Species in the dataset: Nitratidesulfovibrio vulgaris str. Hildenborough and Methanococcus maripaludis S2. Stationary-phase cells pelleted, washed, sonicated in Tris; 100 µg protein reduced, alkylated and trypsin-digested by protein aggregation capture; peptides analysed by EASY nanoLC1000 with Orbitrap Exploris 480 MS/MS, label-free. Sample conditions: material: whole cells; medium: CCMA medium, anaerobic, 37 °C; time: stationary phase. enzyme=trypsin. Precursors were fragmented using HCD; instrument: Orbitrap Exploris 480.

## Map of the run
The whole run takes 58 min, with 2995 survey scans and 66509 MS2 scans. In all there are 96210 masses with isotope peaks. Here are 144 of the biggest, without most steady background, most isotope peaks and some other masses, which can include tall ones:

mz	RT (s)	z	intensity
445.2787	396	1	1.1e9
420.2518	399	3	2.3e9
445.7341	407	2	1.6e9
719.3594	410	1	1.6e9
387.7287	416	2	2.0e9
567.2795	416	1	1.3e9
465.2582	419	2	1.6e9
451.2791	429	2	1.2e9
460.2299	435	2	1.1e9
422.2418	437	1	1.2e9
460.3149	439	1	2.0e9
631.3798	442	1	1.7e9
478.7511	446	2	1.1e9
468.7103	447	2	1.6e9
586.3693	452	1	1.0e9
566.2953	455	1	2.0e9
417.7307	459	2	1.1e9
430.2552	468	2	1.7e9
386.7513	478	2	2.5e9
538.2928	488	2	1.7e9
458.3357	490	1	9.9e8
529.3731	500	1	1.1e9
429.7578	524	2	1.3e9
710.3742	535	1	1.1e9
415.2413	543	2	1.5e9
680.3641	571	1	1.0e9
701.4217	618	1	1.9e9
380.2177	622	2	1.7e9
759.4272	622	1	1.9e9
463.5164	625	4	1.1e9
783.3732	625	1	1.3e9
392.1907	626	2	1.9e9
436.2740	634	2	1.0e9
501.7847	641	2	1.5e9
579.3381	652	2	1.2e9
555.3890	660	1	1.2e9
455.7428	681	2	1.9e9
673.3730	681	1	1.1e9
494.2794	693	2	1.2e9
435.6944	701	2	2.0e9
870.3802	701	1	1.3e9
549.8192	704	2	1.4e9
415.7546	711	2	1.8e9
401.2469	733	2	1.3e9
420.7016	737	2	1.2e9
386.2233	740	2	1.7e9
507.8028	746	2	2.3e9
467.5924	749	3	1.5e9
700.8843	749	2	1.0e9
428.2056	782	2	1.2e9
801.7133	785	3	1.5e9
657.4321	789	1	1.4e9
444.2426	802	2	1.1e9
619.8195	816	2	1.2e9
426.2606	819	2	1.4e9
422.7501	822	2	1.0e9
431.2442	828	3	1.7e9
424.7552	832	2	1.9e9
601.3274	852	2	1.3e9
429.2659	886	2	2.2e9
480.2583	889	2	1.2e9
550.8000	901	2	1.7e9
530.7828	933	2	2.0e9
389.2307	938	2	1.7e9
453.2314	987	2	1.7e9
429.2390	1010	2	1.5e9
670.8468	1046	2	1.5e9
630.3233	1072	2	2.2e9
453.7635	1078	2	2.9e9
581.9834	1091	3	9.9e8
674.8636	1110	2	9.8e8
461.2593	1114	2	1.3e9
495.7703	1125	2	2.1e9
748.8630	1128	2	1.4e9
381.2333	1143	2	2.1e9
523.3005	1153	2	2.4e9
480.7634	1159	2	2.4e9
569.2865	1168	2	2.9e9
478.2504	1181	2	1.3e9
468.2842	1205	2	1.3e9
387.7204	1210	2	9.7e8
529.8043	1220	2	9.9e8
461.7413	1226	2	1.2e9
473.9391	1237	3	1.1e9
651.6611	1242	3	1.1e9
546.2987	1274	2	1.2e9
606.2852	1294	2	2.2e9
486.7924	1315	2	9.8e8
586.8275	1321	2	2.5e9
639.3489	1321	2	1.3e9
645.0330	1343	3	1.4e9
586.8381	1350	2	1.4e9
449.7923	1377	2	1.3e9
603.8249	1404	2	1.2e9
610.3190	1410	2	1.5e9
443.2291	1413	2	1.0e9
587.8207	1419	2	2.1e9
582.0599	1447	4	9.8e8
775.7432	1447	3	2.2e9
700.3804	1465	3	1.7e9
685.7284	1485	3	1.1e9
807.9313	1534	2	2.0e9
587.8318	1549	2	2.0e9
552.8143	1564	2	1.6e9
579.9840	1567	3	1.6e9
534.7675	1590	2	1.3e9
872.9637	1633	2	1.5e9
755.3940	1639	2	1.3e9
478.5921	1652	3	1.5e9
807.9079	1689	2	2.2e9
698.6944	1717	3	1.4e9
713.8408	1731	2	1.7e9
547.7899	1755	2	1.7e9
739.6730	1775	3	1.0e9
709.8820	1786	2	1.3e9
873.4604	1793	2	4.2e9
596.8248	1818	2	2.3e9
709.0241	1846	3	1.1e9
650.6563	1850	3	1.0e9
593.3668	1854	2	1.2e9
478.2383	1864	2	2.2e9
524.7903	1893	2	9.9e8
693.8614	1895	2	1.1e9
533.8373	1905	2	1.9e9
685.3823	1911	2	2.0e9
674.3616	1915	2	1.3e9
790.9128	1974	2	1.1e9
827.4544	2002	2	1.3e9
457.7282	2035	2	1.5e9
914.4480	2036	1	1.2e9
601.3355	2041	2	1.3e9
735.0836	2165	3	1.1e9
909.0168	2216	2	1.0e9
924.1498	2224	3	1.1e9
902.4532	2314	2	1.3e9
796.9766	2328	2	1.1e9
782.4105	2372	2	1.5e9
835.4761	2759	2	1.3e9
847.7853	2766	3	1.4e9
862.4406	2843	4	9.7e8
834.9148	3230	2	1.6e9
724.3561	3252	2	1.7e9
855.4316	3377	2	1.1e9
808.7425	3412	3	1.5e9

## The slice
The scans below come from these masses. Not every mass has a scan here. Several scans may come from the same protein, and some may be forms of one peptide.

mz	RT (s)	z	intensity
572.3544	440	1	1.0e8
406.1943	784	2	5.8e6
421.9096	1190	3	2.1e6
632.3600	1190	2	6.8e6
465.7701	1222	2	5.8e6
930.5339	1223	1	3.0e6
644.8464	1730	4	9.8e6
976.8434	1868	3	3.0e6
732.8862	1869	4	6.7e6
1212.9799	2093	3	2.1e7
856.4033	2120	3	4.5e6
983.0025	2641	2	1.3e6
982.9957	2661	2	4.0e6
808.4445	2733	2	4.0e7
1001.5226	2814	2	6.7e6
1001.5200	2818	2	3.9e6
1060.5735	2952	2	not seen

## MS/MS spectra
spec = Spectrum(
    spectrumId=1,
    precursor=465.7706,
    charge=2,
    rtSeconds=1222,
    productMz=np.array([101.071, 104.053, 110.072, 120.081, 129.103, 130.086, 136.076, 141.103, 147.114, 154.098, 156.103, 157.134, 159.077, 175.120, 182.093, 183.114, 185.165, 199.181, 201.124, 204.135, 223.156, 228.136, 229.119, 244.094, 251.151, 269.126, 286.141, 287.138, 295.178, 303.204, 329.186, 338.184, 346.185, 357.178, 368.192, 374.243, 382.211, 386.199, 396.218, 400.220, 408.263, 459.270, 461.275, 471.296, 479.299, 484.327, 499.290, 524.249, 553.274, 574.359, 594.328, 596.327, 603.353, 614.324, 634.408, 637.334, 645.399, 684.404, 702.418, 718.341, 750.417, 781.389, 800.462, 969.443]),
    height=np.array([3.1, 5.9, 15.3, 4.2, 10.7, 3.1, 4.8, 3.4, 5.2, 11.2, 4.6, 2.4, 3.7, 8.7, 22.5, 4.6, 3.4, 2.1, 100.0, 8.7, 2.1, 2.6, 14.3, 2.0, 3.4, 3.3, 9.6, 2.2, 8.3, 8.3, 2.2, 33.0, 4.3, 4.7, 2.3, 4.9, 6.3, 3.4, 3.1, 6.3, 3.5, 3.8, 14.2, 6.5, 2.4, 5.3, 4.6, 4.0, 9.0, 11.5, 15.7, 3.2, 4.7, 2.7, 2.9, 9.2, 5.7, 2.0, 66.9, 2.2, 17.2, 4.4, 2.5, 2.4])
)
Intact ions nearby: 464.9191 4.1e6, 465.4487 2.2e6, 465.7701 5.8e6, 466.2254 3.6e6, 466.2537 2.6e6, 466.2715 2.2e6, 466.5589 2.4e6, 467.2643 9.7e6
Labelled peaks: [(129.103, "y1-H2O"), (130.086, "y1-NH3"), (147.114, "y1"), (159.077, "int(SA)"), (201.124, "a2"), (204.135, "y2"), (228.136, "int(AVG)"), (229.119, "b2"), (286.141, "b3"), (303.204, "y3"), (329.186, "a4"), (357.178, "b4"), (374.243, "y4"), (461.275, "y5"), (574.359, "y6"), (645.399, "y7"), (684.404, "y8-H2O"), (702.418, "y8")]
Assignment: DIGAISAVGK (confidence 99%)
Source protein: Molybdenum cofactor biosynthesis protein:MoeA N-terminal region, domain I and II:MoeA C-terminal, domain IV (MMP0545, Q6LZS8, Methanococcus maripaludis)

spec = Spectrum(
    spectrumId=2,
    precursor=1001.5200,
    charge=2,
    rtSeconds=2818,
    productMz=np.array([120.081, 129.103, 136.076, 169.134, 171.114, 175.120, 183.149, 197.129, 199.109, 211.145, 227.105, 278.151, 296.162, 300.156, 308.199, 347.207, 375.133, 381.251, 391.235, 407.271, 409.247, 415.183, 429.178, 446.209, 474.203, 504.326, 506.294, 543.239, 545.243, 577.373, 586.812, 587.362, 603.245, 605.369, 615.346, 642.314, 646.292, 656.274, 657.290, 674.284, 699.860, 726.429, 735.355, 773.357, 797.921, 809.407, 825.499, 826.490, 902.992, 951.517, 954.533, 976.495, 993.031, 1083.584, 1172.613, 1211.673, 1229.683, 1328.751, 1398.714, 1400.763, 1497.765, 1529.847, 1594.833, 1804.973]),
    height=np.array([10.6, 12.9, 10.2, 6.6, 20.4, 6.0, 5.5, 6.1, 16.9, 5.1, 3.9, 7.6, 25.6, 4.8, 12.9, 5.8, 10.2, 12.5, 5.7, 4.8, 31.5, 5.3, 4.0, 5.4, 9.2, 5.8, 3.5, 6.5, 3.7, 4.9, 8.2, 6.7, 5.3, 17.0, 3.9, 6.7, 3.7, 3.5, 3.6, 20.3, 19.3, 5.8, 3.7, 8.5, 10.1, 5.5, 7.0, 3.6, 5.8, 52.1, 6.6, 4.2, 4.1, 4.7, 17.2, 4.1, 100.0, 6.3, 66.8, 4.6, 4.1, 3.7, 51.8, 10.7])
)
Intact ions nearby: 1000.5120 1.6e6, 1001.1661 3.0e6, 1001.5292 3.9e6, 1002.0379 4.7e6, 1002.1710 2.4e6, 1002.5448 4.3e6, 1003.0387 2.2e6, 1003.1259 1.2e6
Labelled peaks: [(120.081, "immonium F"), (129.103, "y1-H2O"), (300.156, "int(VEA)"), (308.199, "int(PPL)"), (375.133, "b4"), (415.183, "int(DVEA)"), (446.209, "a5"), (474.203, "b5"), (603.245, "b6"), (615.346, "y11++"), (646.292, "a7"), (656.274, "b7-H2O"), (674.284, "b7"), (773.357, "b8"), (809.407, "y7"), (1211.673, "y11-H2O"), (1229.683, "y11"), (1328.751, "y12")]
Assignment: AGMDVEAVPPLLSFAVEEK (confidence 90%)
Source protein: Hydrogenase, iron-sulfur cluster-binding subunit, putative (DVU_2401, Q729F0, Nitratidesulfovibrio vulgaris)
Likely also present: TPPLPVPEPVLQAMADATR (2+), giving y1 175.120, b2 199.109, b3 296.162, y3 347.207, b4 409.247, b6 605.369, y9 976.495, y11 1172.613, y13 1398.714, y15 1594.833, y17 1804.973

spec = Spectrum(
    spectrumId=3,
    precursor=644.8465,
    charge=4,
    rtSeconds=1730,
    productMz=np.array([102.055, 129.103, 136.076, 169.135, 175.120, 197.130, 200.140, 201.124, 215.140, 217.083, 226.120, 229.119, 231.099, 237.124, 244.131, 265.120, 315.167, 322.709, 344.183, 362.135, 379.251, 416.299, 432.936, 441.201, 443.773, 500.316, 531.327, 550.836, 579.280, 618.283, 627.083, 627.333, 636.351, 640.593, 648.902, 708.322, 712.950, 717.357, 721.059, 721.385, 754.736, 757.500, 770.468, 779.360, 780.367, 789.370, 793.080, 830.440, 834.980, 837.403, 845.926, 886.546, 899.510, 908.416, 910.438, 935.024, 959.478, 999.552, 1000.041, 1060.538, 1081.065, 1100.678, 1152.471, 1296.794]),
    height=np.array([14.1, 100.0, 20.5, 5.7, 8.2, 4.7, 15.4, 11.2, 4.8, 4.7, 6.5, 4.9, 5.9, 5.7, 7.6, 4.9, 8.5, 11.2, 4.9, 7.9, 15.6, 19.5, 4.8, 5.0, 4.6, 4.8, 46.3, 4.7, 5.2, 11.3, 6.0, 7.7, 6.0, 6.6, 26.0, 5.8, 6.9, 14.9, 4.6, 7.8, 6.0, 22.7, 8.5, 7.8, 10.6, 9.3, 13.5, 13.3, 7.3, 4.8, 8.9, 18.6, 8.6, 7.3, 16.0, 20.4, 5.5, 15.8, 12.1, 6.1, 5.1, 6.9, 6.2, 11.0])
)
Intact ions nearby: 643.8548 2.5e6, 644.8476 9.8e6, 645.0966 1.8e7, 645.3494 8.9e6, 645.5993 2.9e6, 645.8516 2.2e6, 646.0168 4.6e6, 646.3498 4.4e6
Labelled peaks: [(102.055, "immonium E"), (136.076, "immonium Y"), (169.135, "int(PV-CO)"), (175.120, "y1"), (197.130, "int(PV)"), (200.140, "b2"), (201.124, "int(VT)"), (215.140, "int(TL)"), (217.083, "int(DT)"), (229.119, "int(ID)"), (237.124, "int(TY-CO)"), (244.131, "int(KD)"), (265.120, "int(TY)"), (315.167, "b3"), (322.709, "y5++"), (344.183, "int(TLE)"), (379.251, "y6++"), (416.299, "y3"), (432.936, "y11+++"), (443.773, "y7++"), (500.316, "y8++"), (531.327, "y4"), (550.836, "y9++"), (579.280, "b5"), (627.083, "y21++++"), (627.333, "y21++++ isotope"), (640.593, "prec-NH3++++"), (648.902, "y11++"), (708.322, "b6"), (712.950, "y12++"), (721.059, "y18+++"), (754.736, "y19+++"), (757.500, "y6"), (770.468, "y13++"), (779.360, "b7"), (780.367, "b14-H2O++"), (789.370, "b14++"), (793.080, "y20+++"), (834.980, "y14++"), (837.403, "b15-NH3++"), (845.926, "b15++"), (886.546, "y7"), (899.510, "y15++"), (910.438, "b16++"), (935.024, "y16++"), (999.552, "y17++"), (1081.065, "y18++"), (1100.678, "y9"), (1152.471, "b10"), (1296.794, "y11")]
Assignment: AKDTYEAEEDKPVTLEIIDKIR (confidence 99%)
Source protein: Molybdenum cofactor biosynthesis protein:MoeA N-terminal region, domain I and II:MoeA C-terminal, domain IV (MMP0545, Q6LZS8, Methanococcus maripaludis)

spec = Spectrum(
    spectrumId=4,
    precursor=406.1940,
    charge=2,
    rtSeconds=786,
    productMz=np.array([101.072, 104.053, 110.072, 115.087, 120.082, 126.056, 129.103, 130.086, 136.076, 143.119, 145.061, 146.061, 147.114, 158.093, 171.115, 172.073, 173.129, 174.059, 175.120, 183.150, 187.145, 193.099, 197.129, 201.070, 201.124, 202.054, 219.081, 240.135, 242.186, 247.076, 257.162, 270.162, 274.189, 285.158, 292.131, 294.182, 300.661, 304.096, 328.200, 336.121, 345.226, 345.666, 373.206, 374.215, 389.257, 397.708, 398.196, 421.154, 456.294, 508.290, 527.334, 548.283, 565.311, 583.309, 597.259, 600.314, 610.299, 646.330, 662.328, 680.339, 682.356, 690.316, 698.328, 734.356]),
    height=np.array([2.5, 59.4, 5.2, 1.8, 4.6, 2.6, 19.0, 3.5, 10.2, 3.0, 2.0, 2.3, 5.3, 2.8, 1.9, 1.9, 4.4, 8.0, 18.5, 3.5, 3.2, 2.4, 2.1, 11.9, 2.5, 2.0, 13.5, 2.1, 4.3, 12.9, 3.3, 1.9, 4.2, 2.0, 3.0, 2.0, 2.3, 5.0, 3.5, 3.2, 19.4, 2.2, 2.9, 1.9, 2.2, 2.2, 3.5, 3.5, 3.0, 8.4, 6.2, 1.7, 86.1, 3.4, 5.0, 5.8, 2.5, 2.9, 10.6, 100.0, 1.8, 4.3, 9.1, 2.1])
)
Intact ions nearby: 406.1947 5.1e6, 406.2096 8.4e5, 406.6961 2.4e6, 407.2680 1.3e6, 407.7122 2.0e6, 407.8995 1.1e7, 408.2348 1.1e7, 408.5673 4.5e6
Labelled peaks: [(104.053, "immonium M"), (136.076, "immonium Y"), (143.119, "int(AV-CO)"), (158.093, "y1-NH3"), (171.115, "int(AV)"), (175.120, "y1"), (219.081, "a2"), (247.076, "b2"), (257.162, "y2-NH3"), (274.189, "y2"), (292.131, "int(GYA)"), (304.096, "b3"), (328.200, "y3-NH3"), (336.121, "int(DGY)"), (345.226, "y3"), (508.290, "y4"), (548.283, "y5-NH3"), (565.311, "y5"), (662.328, "y6-H2O"), (680.339, "y6")]
Assignment: MDGYAVR (confidence 99%)
Source protein: Molybdenum cofactor biosynthesis protein:MoeA N-terminal region, domain I and II:MoeA C-terminal, domain IV (MMP0545, Q6LZS8, Methanococcus maripaludis)

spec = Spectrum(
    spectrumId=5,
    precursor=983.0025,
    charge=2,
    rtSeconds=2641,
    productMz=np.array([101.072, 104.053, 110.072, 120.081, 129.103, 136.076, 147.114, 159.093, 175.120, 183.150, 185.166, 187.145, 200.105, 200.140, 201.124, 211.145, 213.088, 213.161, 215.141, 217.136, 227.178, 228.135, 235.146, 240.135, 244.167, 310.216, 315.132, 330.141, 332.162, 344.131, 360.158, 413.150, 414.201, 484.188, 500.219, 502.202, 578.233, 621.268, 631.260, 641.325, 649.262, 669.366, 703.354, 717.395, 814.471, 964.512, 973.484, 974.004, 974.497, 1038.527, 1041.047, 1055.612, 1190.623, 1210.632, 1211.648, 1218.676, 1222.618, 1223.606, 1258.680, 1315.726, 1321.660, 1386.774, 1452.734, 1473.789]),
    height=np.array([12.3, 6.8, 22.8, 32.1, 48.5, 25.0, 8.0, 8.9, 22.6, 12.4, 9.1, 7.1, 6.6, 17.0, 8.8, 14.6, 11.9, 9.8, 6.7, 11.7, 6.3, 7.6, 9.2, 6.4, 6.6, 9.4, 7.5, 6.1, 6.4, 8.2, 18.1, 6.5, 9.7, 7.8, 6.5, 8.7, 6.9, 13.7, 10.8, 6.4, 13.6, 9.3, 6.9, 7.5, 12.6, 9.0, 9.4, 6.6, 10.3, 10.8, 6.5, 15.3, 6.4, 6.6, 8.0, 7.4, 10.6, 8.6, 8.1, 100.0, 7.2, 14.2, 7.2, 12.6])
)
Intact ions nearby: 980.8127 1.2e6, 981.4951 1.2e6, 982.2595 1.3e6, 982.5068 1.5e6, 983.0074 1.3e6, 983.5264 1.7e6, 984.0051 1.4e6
Labelled peaks: [(101.072, "immonium Q"), (104.053, "immonium M"), (120.081, "immonium F"), (136.076, "immonium Y"), (175.120, "y1"), (185.166, "int(LV-CO)"), (200.140, "int(VQ-CO)"), (213.088, "int(PD)"), (213.161, "int(LV)"), (217.136, "a2"), (228.135, "int(VQ)"), (332.162, "a3"), (344.131, "int(PDM)"), (360.158, "b3"), (502.202, "int(PDMSA)"), (578.233, "b5"), (631.260, "b6-H2O"), (649.262, "b6"), (973.484, "prec-H2O++"), (1055.612, "y10"), (1218.676, "y11"), (1315.726, "y12"), (1386.774, "y13"), (1473.789, "y14")]
Assignment: FPDMSAPYAPGLVQLAMR picked at isotope +1 (confidence 90%)
Source protein: Purine nucleoside phosphorylase (deoD, Q729W7, Nitratidesulfovibrio vulgaris)

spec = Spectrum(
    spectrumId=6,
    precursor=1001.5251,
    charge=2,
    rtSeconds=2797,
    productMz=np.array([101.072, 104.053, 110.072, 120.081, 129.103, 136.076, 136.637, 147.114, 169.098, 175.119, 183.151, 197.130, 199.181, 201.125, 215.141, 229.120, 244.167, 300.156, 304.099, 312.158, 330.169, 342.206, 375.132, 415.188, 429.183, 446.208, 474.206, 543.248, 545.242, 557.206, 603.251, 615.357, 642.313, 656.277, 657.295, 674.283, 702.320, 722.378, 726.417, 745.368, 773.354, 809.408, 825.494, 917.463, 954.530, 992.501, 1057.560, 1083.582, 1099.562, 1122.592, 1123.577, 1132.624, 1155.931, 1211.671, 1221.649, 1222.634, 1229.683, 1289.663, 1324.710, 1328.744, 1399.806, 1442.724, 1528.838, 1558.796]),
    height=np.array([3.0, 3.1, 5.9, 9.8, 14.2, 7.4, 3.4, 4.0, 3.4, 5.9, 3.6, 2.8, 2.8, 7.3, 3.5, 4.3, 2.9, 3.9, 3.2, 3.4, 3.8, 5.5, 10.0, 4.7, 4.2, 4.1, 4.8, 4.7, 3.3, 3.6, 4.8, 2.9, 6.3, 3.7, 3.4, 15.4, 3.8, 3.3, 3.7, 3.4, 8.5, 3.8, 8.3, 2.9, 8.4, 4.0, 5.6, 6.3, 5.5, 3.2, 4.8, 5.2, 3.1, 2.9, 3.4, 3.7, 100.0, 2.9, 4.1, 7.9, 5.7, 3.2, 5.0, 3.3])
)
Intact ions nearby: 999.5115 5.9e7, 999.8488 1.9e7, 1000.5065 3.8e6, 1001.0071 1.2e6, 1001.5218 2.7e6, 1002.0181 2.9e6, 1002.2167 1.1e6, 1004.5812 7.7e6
Same precursor as scan 2 and at about the same time. Recurring here: scan 2's b5, b6, b7, b8, y7, y11, y11++ and y12.
Labelled peaks: [(101.072, "a2"), (104.053, "immonium M"), (120.081, "immonium F"), (129.103, "y1-H2O"), (147.114, "y1"), (197.130, "int(VP)"), (201.125, "int(LS)"), (229.120, "int(VE)"), (300.156, "int(VEA)"), (304.099, "int(GMD)"), (375.132, "b4"), (415.188, "int(DVEA)"), (446.208, "a5"), (474.206, "b5"), (603.251, "b6"), (615.357, "y11++"), (656.277, "b7-H2O"), (674.283, "b7"), (722.378, "y6"), (773.354, "b8"), (809.408, "y7"), (992.501, "prec-H2O++"), (1132.624, "y10"), (1211.671, "y11-H2O"), (1229.683, "y11"), (1328.744, "y12"), (1399.806, "y13"), (1528.838, "y14")]
Assignment: AGMDVEAVPPLLSFAVEEK (confidence 99%)
Source protein: Hydrogenase, iron-sulfur cluster-binding subunit, putative (DVU_2401, Q729F0, Nitratidesulfovibrio vulgaris)

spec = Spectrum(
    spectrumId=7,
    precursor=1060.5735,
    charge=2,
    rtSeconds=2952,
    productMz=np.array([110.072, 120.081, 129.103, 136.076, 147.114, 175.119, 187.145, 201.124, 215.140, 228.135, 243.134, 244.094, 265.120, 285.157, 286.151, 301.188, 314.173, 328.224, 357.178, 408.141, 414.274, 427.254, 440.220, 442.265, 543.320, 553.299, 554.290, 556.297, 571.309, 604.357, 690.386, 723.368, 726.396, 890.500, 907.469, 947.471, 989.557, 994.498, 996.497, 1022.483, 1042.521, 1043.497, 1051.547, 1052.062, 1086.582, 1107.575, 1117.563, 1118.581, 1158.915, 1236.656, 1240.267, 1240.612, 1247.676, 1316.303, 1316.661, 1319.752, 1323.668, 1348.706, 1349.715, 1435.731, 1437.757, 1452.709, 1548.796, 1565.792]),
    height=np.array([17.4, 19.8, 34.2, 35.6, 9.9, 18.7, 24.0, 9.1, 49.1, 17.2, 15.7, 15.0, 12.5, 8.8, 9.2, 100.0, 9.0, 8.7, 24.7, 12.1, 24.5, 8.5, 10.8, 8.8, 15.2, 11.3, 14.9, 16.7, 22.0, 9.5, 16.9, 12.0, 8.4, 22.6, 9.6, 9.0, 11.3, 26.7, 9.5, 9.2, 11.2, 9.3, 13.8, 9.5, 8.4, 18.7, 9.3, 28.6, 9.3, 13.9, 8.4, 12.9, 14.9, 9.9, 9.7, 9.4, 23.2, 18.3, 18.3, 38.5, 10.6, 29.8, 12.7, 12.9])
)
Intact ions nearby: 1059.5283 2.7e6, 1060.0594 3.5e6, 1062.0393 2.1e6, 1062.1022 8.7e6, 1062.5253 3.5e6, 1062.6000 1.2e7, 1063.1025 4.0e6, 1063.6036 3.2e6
Labelled peaks: [(120.081, "immonium F"), (129.103, "y1-H2O"), (147.114, "y1"), (187.145, "a2"), (201.124, "int(LS)"), (215.140, "b2"), (228.135, "int(LN)"), (244.094, "int(NE)"), (301.188, "y3"), (328.224, "b3"), (357.178, "int(LNE)"), (414.274, "y4"), (442.265, "b4"), (543.320, "y5"), (553.299, "b5-H2O"), (554.290, "b5-NH3"), (571.309, "b5"), (690.386, "y6"), (890.500, "y8"), (989.557, "y9"), (1051.547, "prec-NH3++"), (1247.676, "y11"), (1316.661, "b12"), (1348.706, "y12"), (1349.715, "y12 isotope"), (1435.731, "y13")]
Assignment: TLLNELSTEEVSLFELPGK picked at isotope +1 (confidence 90%)
Source protein: Molybdenum cofactor biosynthesis protein:MoeA N-terminal region, domain I and II:MoeA C-terminal, domain IV (MMP0545, Q6LZS8, Methanococcus maripaludis)
Likely also present: EILAEIESELSNNYEVLR (2+), giving y1 175.119, b2 243.134, b4 427.254, b5 556.297, y7 907.469, y8 994.498, y11 1323.668, y12 1452.709, y13 1565.792

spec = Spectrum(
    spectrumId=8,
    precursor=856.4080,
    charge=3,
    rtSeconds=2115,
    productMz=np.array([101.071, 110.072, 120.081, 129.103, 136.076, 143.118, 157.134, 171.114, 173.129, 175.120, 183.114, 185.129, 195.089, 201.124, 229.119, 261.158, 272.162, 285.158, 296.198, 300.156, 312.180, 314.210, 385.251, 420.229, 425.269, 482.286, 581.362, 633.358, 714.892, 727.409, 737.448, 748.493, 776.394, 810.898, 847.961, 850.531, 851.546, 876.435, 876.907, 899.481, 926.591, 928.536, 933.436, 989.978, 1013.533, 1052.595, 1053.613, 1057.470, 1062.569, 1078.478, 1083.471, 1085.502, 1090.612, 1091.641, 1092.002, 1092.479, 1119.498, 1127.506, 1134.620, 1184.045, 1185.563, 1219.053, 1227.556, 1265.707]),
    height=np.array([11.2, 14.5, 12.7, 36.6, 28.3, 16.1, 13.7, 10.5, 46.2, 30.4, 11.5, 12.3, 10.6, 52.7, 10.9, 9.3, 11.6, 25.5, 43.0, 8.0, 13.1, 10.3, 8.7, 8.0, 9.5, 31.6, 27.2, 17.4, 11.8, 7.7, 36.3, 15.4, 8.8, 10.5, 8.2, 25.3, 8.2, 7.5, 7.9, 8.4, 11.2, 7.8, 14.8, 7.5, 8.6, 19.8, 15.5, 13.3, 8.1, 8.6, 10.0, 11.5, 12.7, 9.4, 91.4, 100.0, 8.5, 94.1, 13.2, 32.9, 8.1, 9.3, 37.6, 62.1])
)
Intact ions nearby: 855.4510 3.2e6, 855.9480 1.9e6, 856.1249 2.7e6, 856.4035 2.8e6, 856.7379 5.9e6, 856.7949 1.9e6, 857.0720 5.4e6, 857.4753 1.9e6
Labelled peaks: no ion series assigned
Assignment: not identified

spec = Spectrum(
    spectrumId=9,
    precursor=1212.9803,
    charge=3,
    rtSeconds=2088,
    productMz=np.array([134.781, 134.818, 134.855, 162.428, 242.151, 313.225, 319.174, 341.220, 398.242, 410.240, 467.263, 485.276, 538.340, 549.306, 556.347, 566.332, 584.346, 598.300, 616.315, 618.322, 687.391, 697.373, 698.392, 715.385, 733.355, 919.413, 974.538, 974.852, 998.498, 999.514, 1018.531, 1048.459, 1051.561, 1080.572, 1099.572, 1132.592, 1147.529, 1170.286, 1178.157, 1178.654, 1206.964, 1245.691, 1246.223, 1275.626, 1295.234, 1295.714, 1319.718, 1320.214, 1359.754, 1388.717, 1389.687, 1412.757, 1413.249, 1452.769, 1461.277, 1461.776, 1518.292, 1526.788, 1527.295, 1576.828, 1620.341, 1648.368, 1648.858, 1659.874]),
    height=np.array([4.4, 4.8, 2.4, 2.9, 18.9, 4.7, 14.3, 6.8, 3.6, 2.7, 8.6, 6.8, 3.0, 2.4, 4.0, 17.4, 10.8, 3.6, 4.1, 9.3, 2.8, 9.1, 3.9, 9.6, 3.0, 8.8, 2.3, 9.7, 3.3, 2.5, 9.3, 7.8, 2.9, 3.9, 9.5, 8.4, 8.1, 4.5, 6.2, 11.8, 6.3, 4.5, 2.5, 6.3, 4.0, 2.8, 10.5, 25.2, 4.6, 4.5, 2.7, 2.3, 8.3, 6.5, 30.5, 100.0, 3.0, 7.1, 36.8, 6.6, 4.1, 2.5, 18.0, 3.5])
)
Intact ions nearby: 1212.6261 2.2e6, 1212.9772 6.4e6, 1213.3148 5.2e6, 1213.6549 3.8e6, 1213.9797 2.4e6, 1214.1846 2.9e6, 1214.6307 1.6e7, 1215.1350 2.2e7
Labelled peaks: no ion series assigned
Assignment: no reliable match
A peptide near this m/z would explain some peaks: GALVGSVMPGEPADKAGIKAGDILLKVEGEDIADSGR (3+), giving b3 242.151, y3 319.174, b4 341.220, b5 398.242, y6 618.322, b8 715.385, y9 919.413, b11 998.498, y10 1048.459, y11 1147.529, y12 1275.626

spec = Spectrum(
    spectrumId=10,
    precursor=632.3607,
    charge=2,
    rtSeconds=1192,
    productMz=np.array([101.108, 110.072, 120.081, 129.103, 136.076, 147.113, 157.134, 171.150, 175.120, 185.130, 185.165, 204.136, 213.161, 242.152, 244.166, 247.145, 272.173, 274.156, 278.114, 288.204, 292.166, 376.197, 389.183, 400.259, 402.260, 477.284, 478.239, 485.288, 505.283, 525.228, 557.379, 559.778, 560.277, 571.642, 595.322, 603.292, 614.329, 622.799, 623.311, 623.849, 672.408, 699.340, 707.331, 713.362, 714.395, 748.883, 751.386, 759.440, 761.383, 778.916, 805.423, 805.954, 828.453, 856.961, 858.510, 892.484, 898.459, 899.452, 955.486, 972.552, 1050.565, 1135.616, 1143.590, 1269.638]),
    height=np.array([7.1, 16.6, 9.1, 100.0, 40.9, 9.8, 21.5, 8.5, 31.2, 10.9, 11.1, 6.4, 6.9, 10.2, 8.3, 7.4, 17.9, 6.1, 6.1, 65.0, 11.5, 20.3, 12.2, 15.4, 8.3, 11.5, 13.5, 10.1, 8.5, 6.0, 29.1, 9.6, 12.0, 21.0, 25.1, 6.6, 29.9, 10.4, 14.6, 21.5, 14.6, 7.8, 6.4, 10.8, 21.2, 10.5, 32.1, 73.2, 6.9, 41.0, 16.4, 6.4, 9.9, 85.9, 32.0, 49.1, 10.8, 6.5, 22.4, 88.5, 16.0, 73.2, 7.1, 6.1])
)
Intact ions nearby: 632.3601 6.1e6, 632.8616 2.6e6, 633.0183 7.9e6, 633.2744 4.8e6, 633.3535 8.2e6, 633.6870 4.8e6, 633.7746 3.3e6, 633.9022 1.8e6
Labelled peaks: [(101.108, "a1"), (136.076, "immonium Y"), (175.120, "y1"), (274.156, "b2-H2O"), (292.166, "b2"), (389.183, "b3-NH3"), (477.284, "a4"), (505.283, "b4"), (557.379, "y5"), (623.849, "prec-NH3++"), (672.408, "y6"), (759.440, "y7"), (858.510, "y8"), (972.552, "y9"), (1135.616, "y10")]
Assignment: KYNVSDAVLVR (confidence 99%)
Source protein: Molybdenum cofactor biosynthesis protein:MoeA N-terminal region, domain I and II:MoeA C-terminal, domain IV (MMP0545, Q6LZS8, Methanococcus maripaludis)

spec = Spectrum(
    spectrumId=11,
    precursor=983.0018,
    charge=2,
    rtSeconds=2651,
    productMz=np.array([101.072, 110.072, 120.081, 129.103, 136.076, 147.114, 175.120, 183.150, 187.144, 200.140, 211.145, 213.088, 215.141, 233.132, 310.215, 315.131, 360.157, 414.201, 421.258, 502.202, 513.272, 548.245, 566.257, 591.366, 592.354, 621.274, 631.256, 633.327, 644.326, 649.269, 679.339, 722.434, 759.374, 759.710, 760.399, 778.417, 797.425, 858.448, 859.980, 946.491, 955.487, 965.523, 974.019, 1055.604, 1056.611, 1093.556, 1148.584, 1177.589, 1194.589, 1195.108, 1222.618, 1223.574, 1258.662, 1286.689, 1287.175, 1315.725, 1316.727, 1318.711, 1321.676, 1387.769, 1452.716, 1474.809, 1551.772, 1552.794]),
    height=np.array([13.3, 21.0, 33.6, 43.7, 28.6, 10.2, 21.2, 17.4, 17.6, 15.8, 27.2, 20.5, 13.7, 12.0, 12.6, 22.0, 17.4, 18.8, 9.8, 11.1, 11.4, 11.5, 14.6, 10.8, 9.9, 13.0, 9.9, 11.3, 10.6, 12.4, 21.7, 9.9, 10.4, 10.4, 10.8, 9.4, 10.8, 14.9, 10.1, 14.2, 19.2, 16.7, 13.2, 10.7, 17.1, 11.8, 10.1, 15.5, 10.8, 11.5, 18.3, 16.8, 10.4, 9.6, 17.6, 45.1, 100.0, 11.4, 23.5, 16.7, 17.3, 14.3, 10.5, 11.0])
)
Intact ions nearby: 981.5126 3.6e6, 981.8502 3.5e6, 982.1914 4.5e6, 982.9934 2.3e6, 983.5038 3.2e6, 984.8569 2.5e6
Labelled peaks: [(101.072, "a2"), (120.081, "immonium F"), (129.103, "y1-H2O"), (147.114, "y1"), (315.131, "b4"), (414.201, "b5"), (513.272, "b6"), (633.327, "y6"), (946.491, "y9"), (1093.556, "y10"), (1222.618, "y11"), (1321.676, "y12"), (1452.716, "y13"), (1551.772, "y14")]
Assignment: GADAVVMVEFAEIEGNSVK (confidence 90%)
Source protein: Molybdenum cofactor biosynthesis protein:MoeA N-terminal region, domain I and II:MoeA C-terminal, domain IV (MMP0545, Q6LZS8, Methanococcus maripaludis)
Likely also present: FPDMSAPYAPGLVQLAMR (2+), giving y1 175.120, b3 360.157, b6 649.269, y10 1055.604, y12 1315.725

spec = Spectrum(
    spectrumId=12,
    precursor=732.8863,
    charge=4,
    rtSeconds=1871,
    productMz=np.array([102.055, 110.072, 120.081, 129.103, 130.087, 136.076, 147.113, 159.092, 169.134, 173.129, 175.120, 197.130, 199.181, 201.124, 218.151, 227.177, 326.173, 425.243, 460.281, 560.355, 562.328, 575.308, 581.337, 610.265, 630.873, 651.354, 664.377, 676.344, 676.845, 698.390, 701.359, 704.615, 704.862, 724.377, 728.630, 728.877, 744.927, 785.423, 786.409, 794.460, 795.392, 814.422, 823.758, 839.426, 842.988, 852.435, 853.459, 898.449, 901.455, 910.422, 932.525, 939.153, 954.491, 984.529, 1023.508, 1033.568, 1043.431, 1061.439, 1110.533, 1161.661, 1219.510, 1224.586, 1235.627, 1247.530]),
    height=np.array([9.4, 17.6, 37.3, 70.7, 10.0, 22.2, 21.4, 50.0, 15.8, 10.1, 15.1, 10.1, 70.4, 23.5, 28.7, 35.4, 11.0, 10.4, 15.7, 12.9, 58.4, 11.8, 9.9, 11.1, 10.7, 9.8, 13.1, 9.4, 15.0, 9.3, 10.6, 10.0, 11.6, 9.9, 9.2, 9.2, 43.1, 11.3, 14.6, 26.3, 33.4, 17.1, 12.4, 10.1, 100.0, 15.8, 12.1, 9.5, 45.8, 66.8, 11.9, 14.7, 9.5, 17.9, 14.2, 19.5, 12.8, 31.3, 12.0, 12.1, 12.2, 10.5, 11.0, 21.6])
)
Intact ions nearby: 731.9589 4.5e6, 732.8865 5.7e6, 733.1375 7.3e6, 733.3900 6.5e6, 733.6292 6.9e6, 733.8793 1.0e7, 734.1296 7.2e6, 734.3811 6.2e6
Labelled peaks: [(102.055, "immonium E"), (120.081, "immonium F"), (129.103, "y1-H2O"), (130.087, "y1-NH3"), (136.076, "immonium Y"), (147.113, "y1"), (199.181, "a2"), (201.124, "y2-NH3"), (218.151, "y2"), (227.177, "b2"), (460.281, "y4"), (575.308, "y5"), (676.344, "y23++++"), (676.845, "y12++"), (704.615, "y24++++"), (704.862, "y24++++ isotope"), (728.630, "prec-NH3++++"), (728.877, "prec-NH3++++ isotope"), (785.423, "b20+++"), (795.392, "y7"), (823.758, "b21+++"), (852.435, "y22+++"), (901.455, "y23+++"), (910.422, "y8"), (939.153, "y24+++"), (1023.508, "y9"), (1110.533, "y10"), (1224.586, "y11")]
Assignment: ILFDKFLKENNVDKNSIDGYDIEAK (confidence 99%)
Source protein: Molybdenum cofactor biosynthesis protein:MoeA N-terminal region, domain I and II:MoeA C-terminal, domain IV (MMP0545, Q6LZS8, Methanococcus maripaludis)
Likely also present: AMEAHFDTTGWPVEVVKTGDSISIGKR (4+), giving y1 175.120, y5 560.355, y9 932.525, y10 1033.568, b10 1061.439, y11 1161.661, b11 1247.530

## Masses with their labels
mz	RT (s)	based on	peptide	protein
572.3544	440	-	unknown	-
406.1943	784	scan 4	MDGYAVR	Molybdenum cofactor biosynthesis protein:MoeA N-terminal region, domain I and II:MoeA C-terminal, domain IV (Q6LZS8)
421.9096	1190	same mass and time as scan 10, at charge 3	KYNVSDAVLVR	Molybdenum cofactor biosynthesis protein:MoeA N-terminal region, domain I and II:MoeA C-terminal, domain IV (Q6LZS8)
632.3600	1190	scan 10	KYNVSDAVLVR	Molybdenum cofactor biosynthesis protein:MoeA N-terminal region, domain I and II:MoeA C-terminal, domain IV (Q6LZS8)
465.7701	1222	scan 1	DIGAISAVGK	Molybdenum cofactor biosynthesis protein:MoeA N-terminal region, domain I and II:MoeA C-terminal, domain IV (Q6LZS8)
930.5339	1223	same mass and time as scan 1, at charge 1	DIGAISAVGK	Molybdenum cofactor biosynthesis protein:MoeA N-terminal region, domain I and II:MoeA C-terminal, domain IV (Q6LZS8)
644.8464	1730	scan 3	AKDTYEAEEDKPVTLEIIDKIR	Molybdenum cofactor biosynthesis protein:MoeA N-terminal region, domain I and II:MoeA C-terminal, domain IV (Q6LZS8)
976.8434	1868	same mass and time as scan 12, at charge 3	ILFDKFLKENNVDKNSIDGYDIEAK	Molybdenum cofactor biosynthesis protein:MoeA N-terminal region, domain I and II:MoeA C-terminal, domain IV (Q6LZS8)
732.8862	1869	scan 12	ILFDKFLKENNVDKNSIDGYDIEAK	Molybdenum cofactor biosynthesis protein:MoeA N-terminal region, domain I and II:MoeA C-terminal, domain IV (Q6LZS8)
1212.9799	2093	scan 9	unknown	-
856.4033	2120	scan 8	unknown	-
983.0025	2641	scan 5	FPDMSAPYAPGLVQLAMR picked at isotope +1	deoD
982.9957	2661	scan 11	GADAVVMVEFAEIEGNSVK	Molybdenum cofactor biosynthesis protein:MoeA N-terminal region, domain I and II:MoeA C-terminal, domain IV (Q6LZS8)
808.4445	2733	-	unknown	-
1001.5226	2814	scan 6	AGMDVEAVPPLLSFAVEEK	Hydrogenase, iron-sulfur cluster-binding subunit, putative (Q729F0)
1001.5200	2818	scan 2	AGMDVEAVPPLLSFAVEEK	Hydrogenase, iron-sulfur cluster-binding subunit, putative (Q729F0)
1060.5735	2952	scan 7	TLLNELSTEEVSLFELPGK picked at isotope +1	Molybdenum cofactor biosynthesis protein:MoeA N-terminal region, domain I and II:MoeA C-terminal, domain IV (Q6LZS8)

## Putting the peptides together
- Scans 1, 3, 4, 7, 10, 11 and 12: 7 peptides of Molybdenum cofactor biosynthesis protein:MoeA N-terminal region, domain I and II:MoeA C-terminal, domain IV (MMP0545, Q6LZS8, Methanococcus maripaludis). These scans cover residues 18-36, 56-84, 110-128, 163-172, 460-470 and 512-536 of its 616 residues.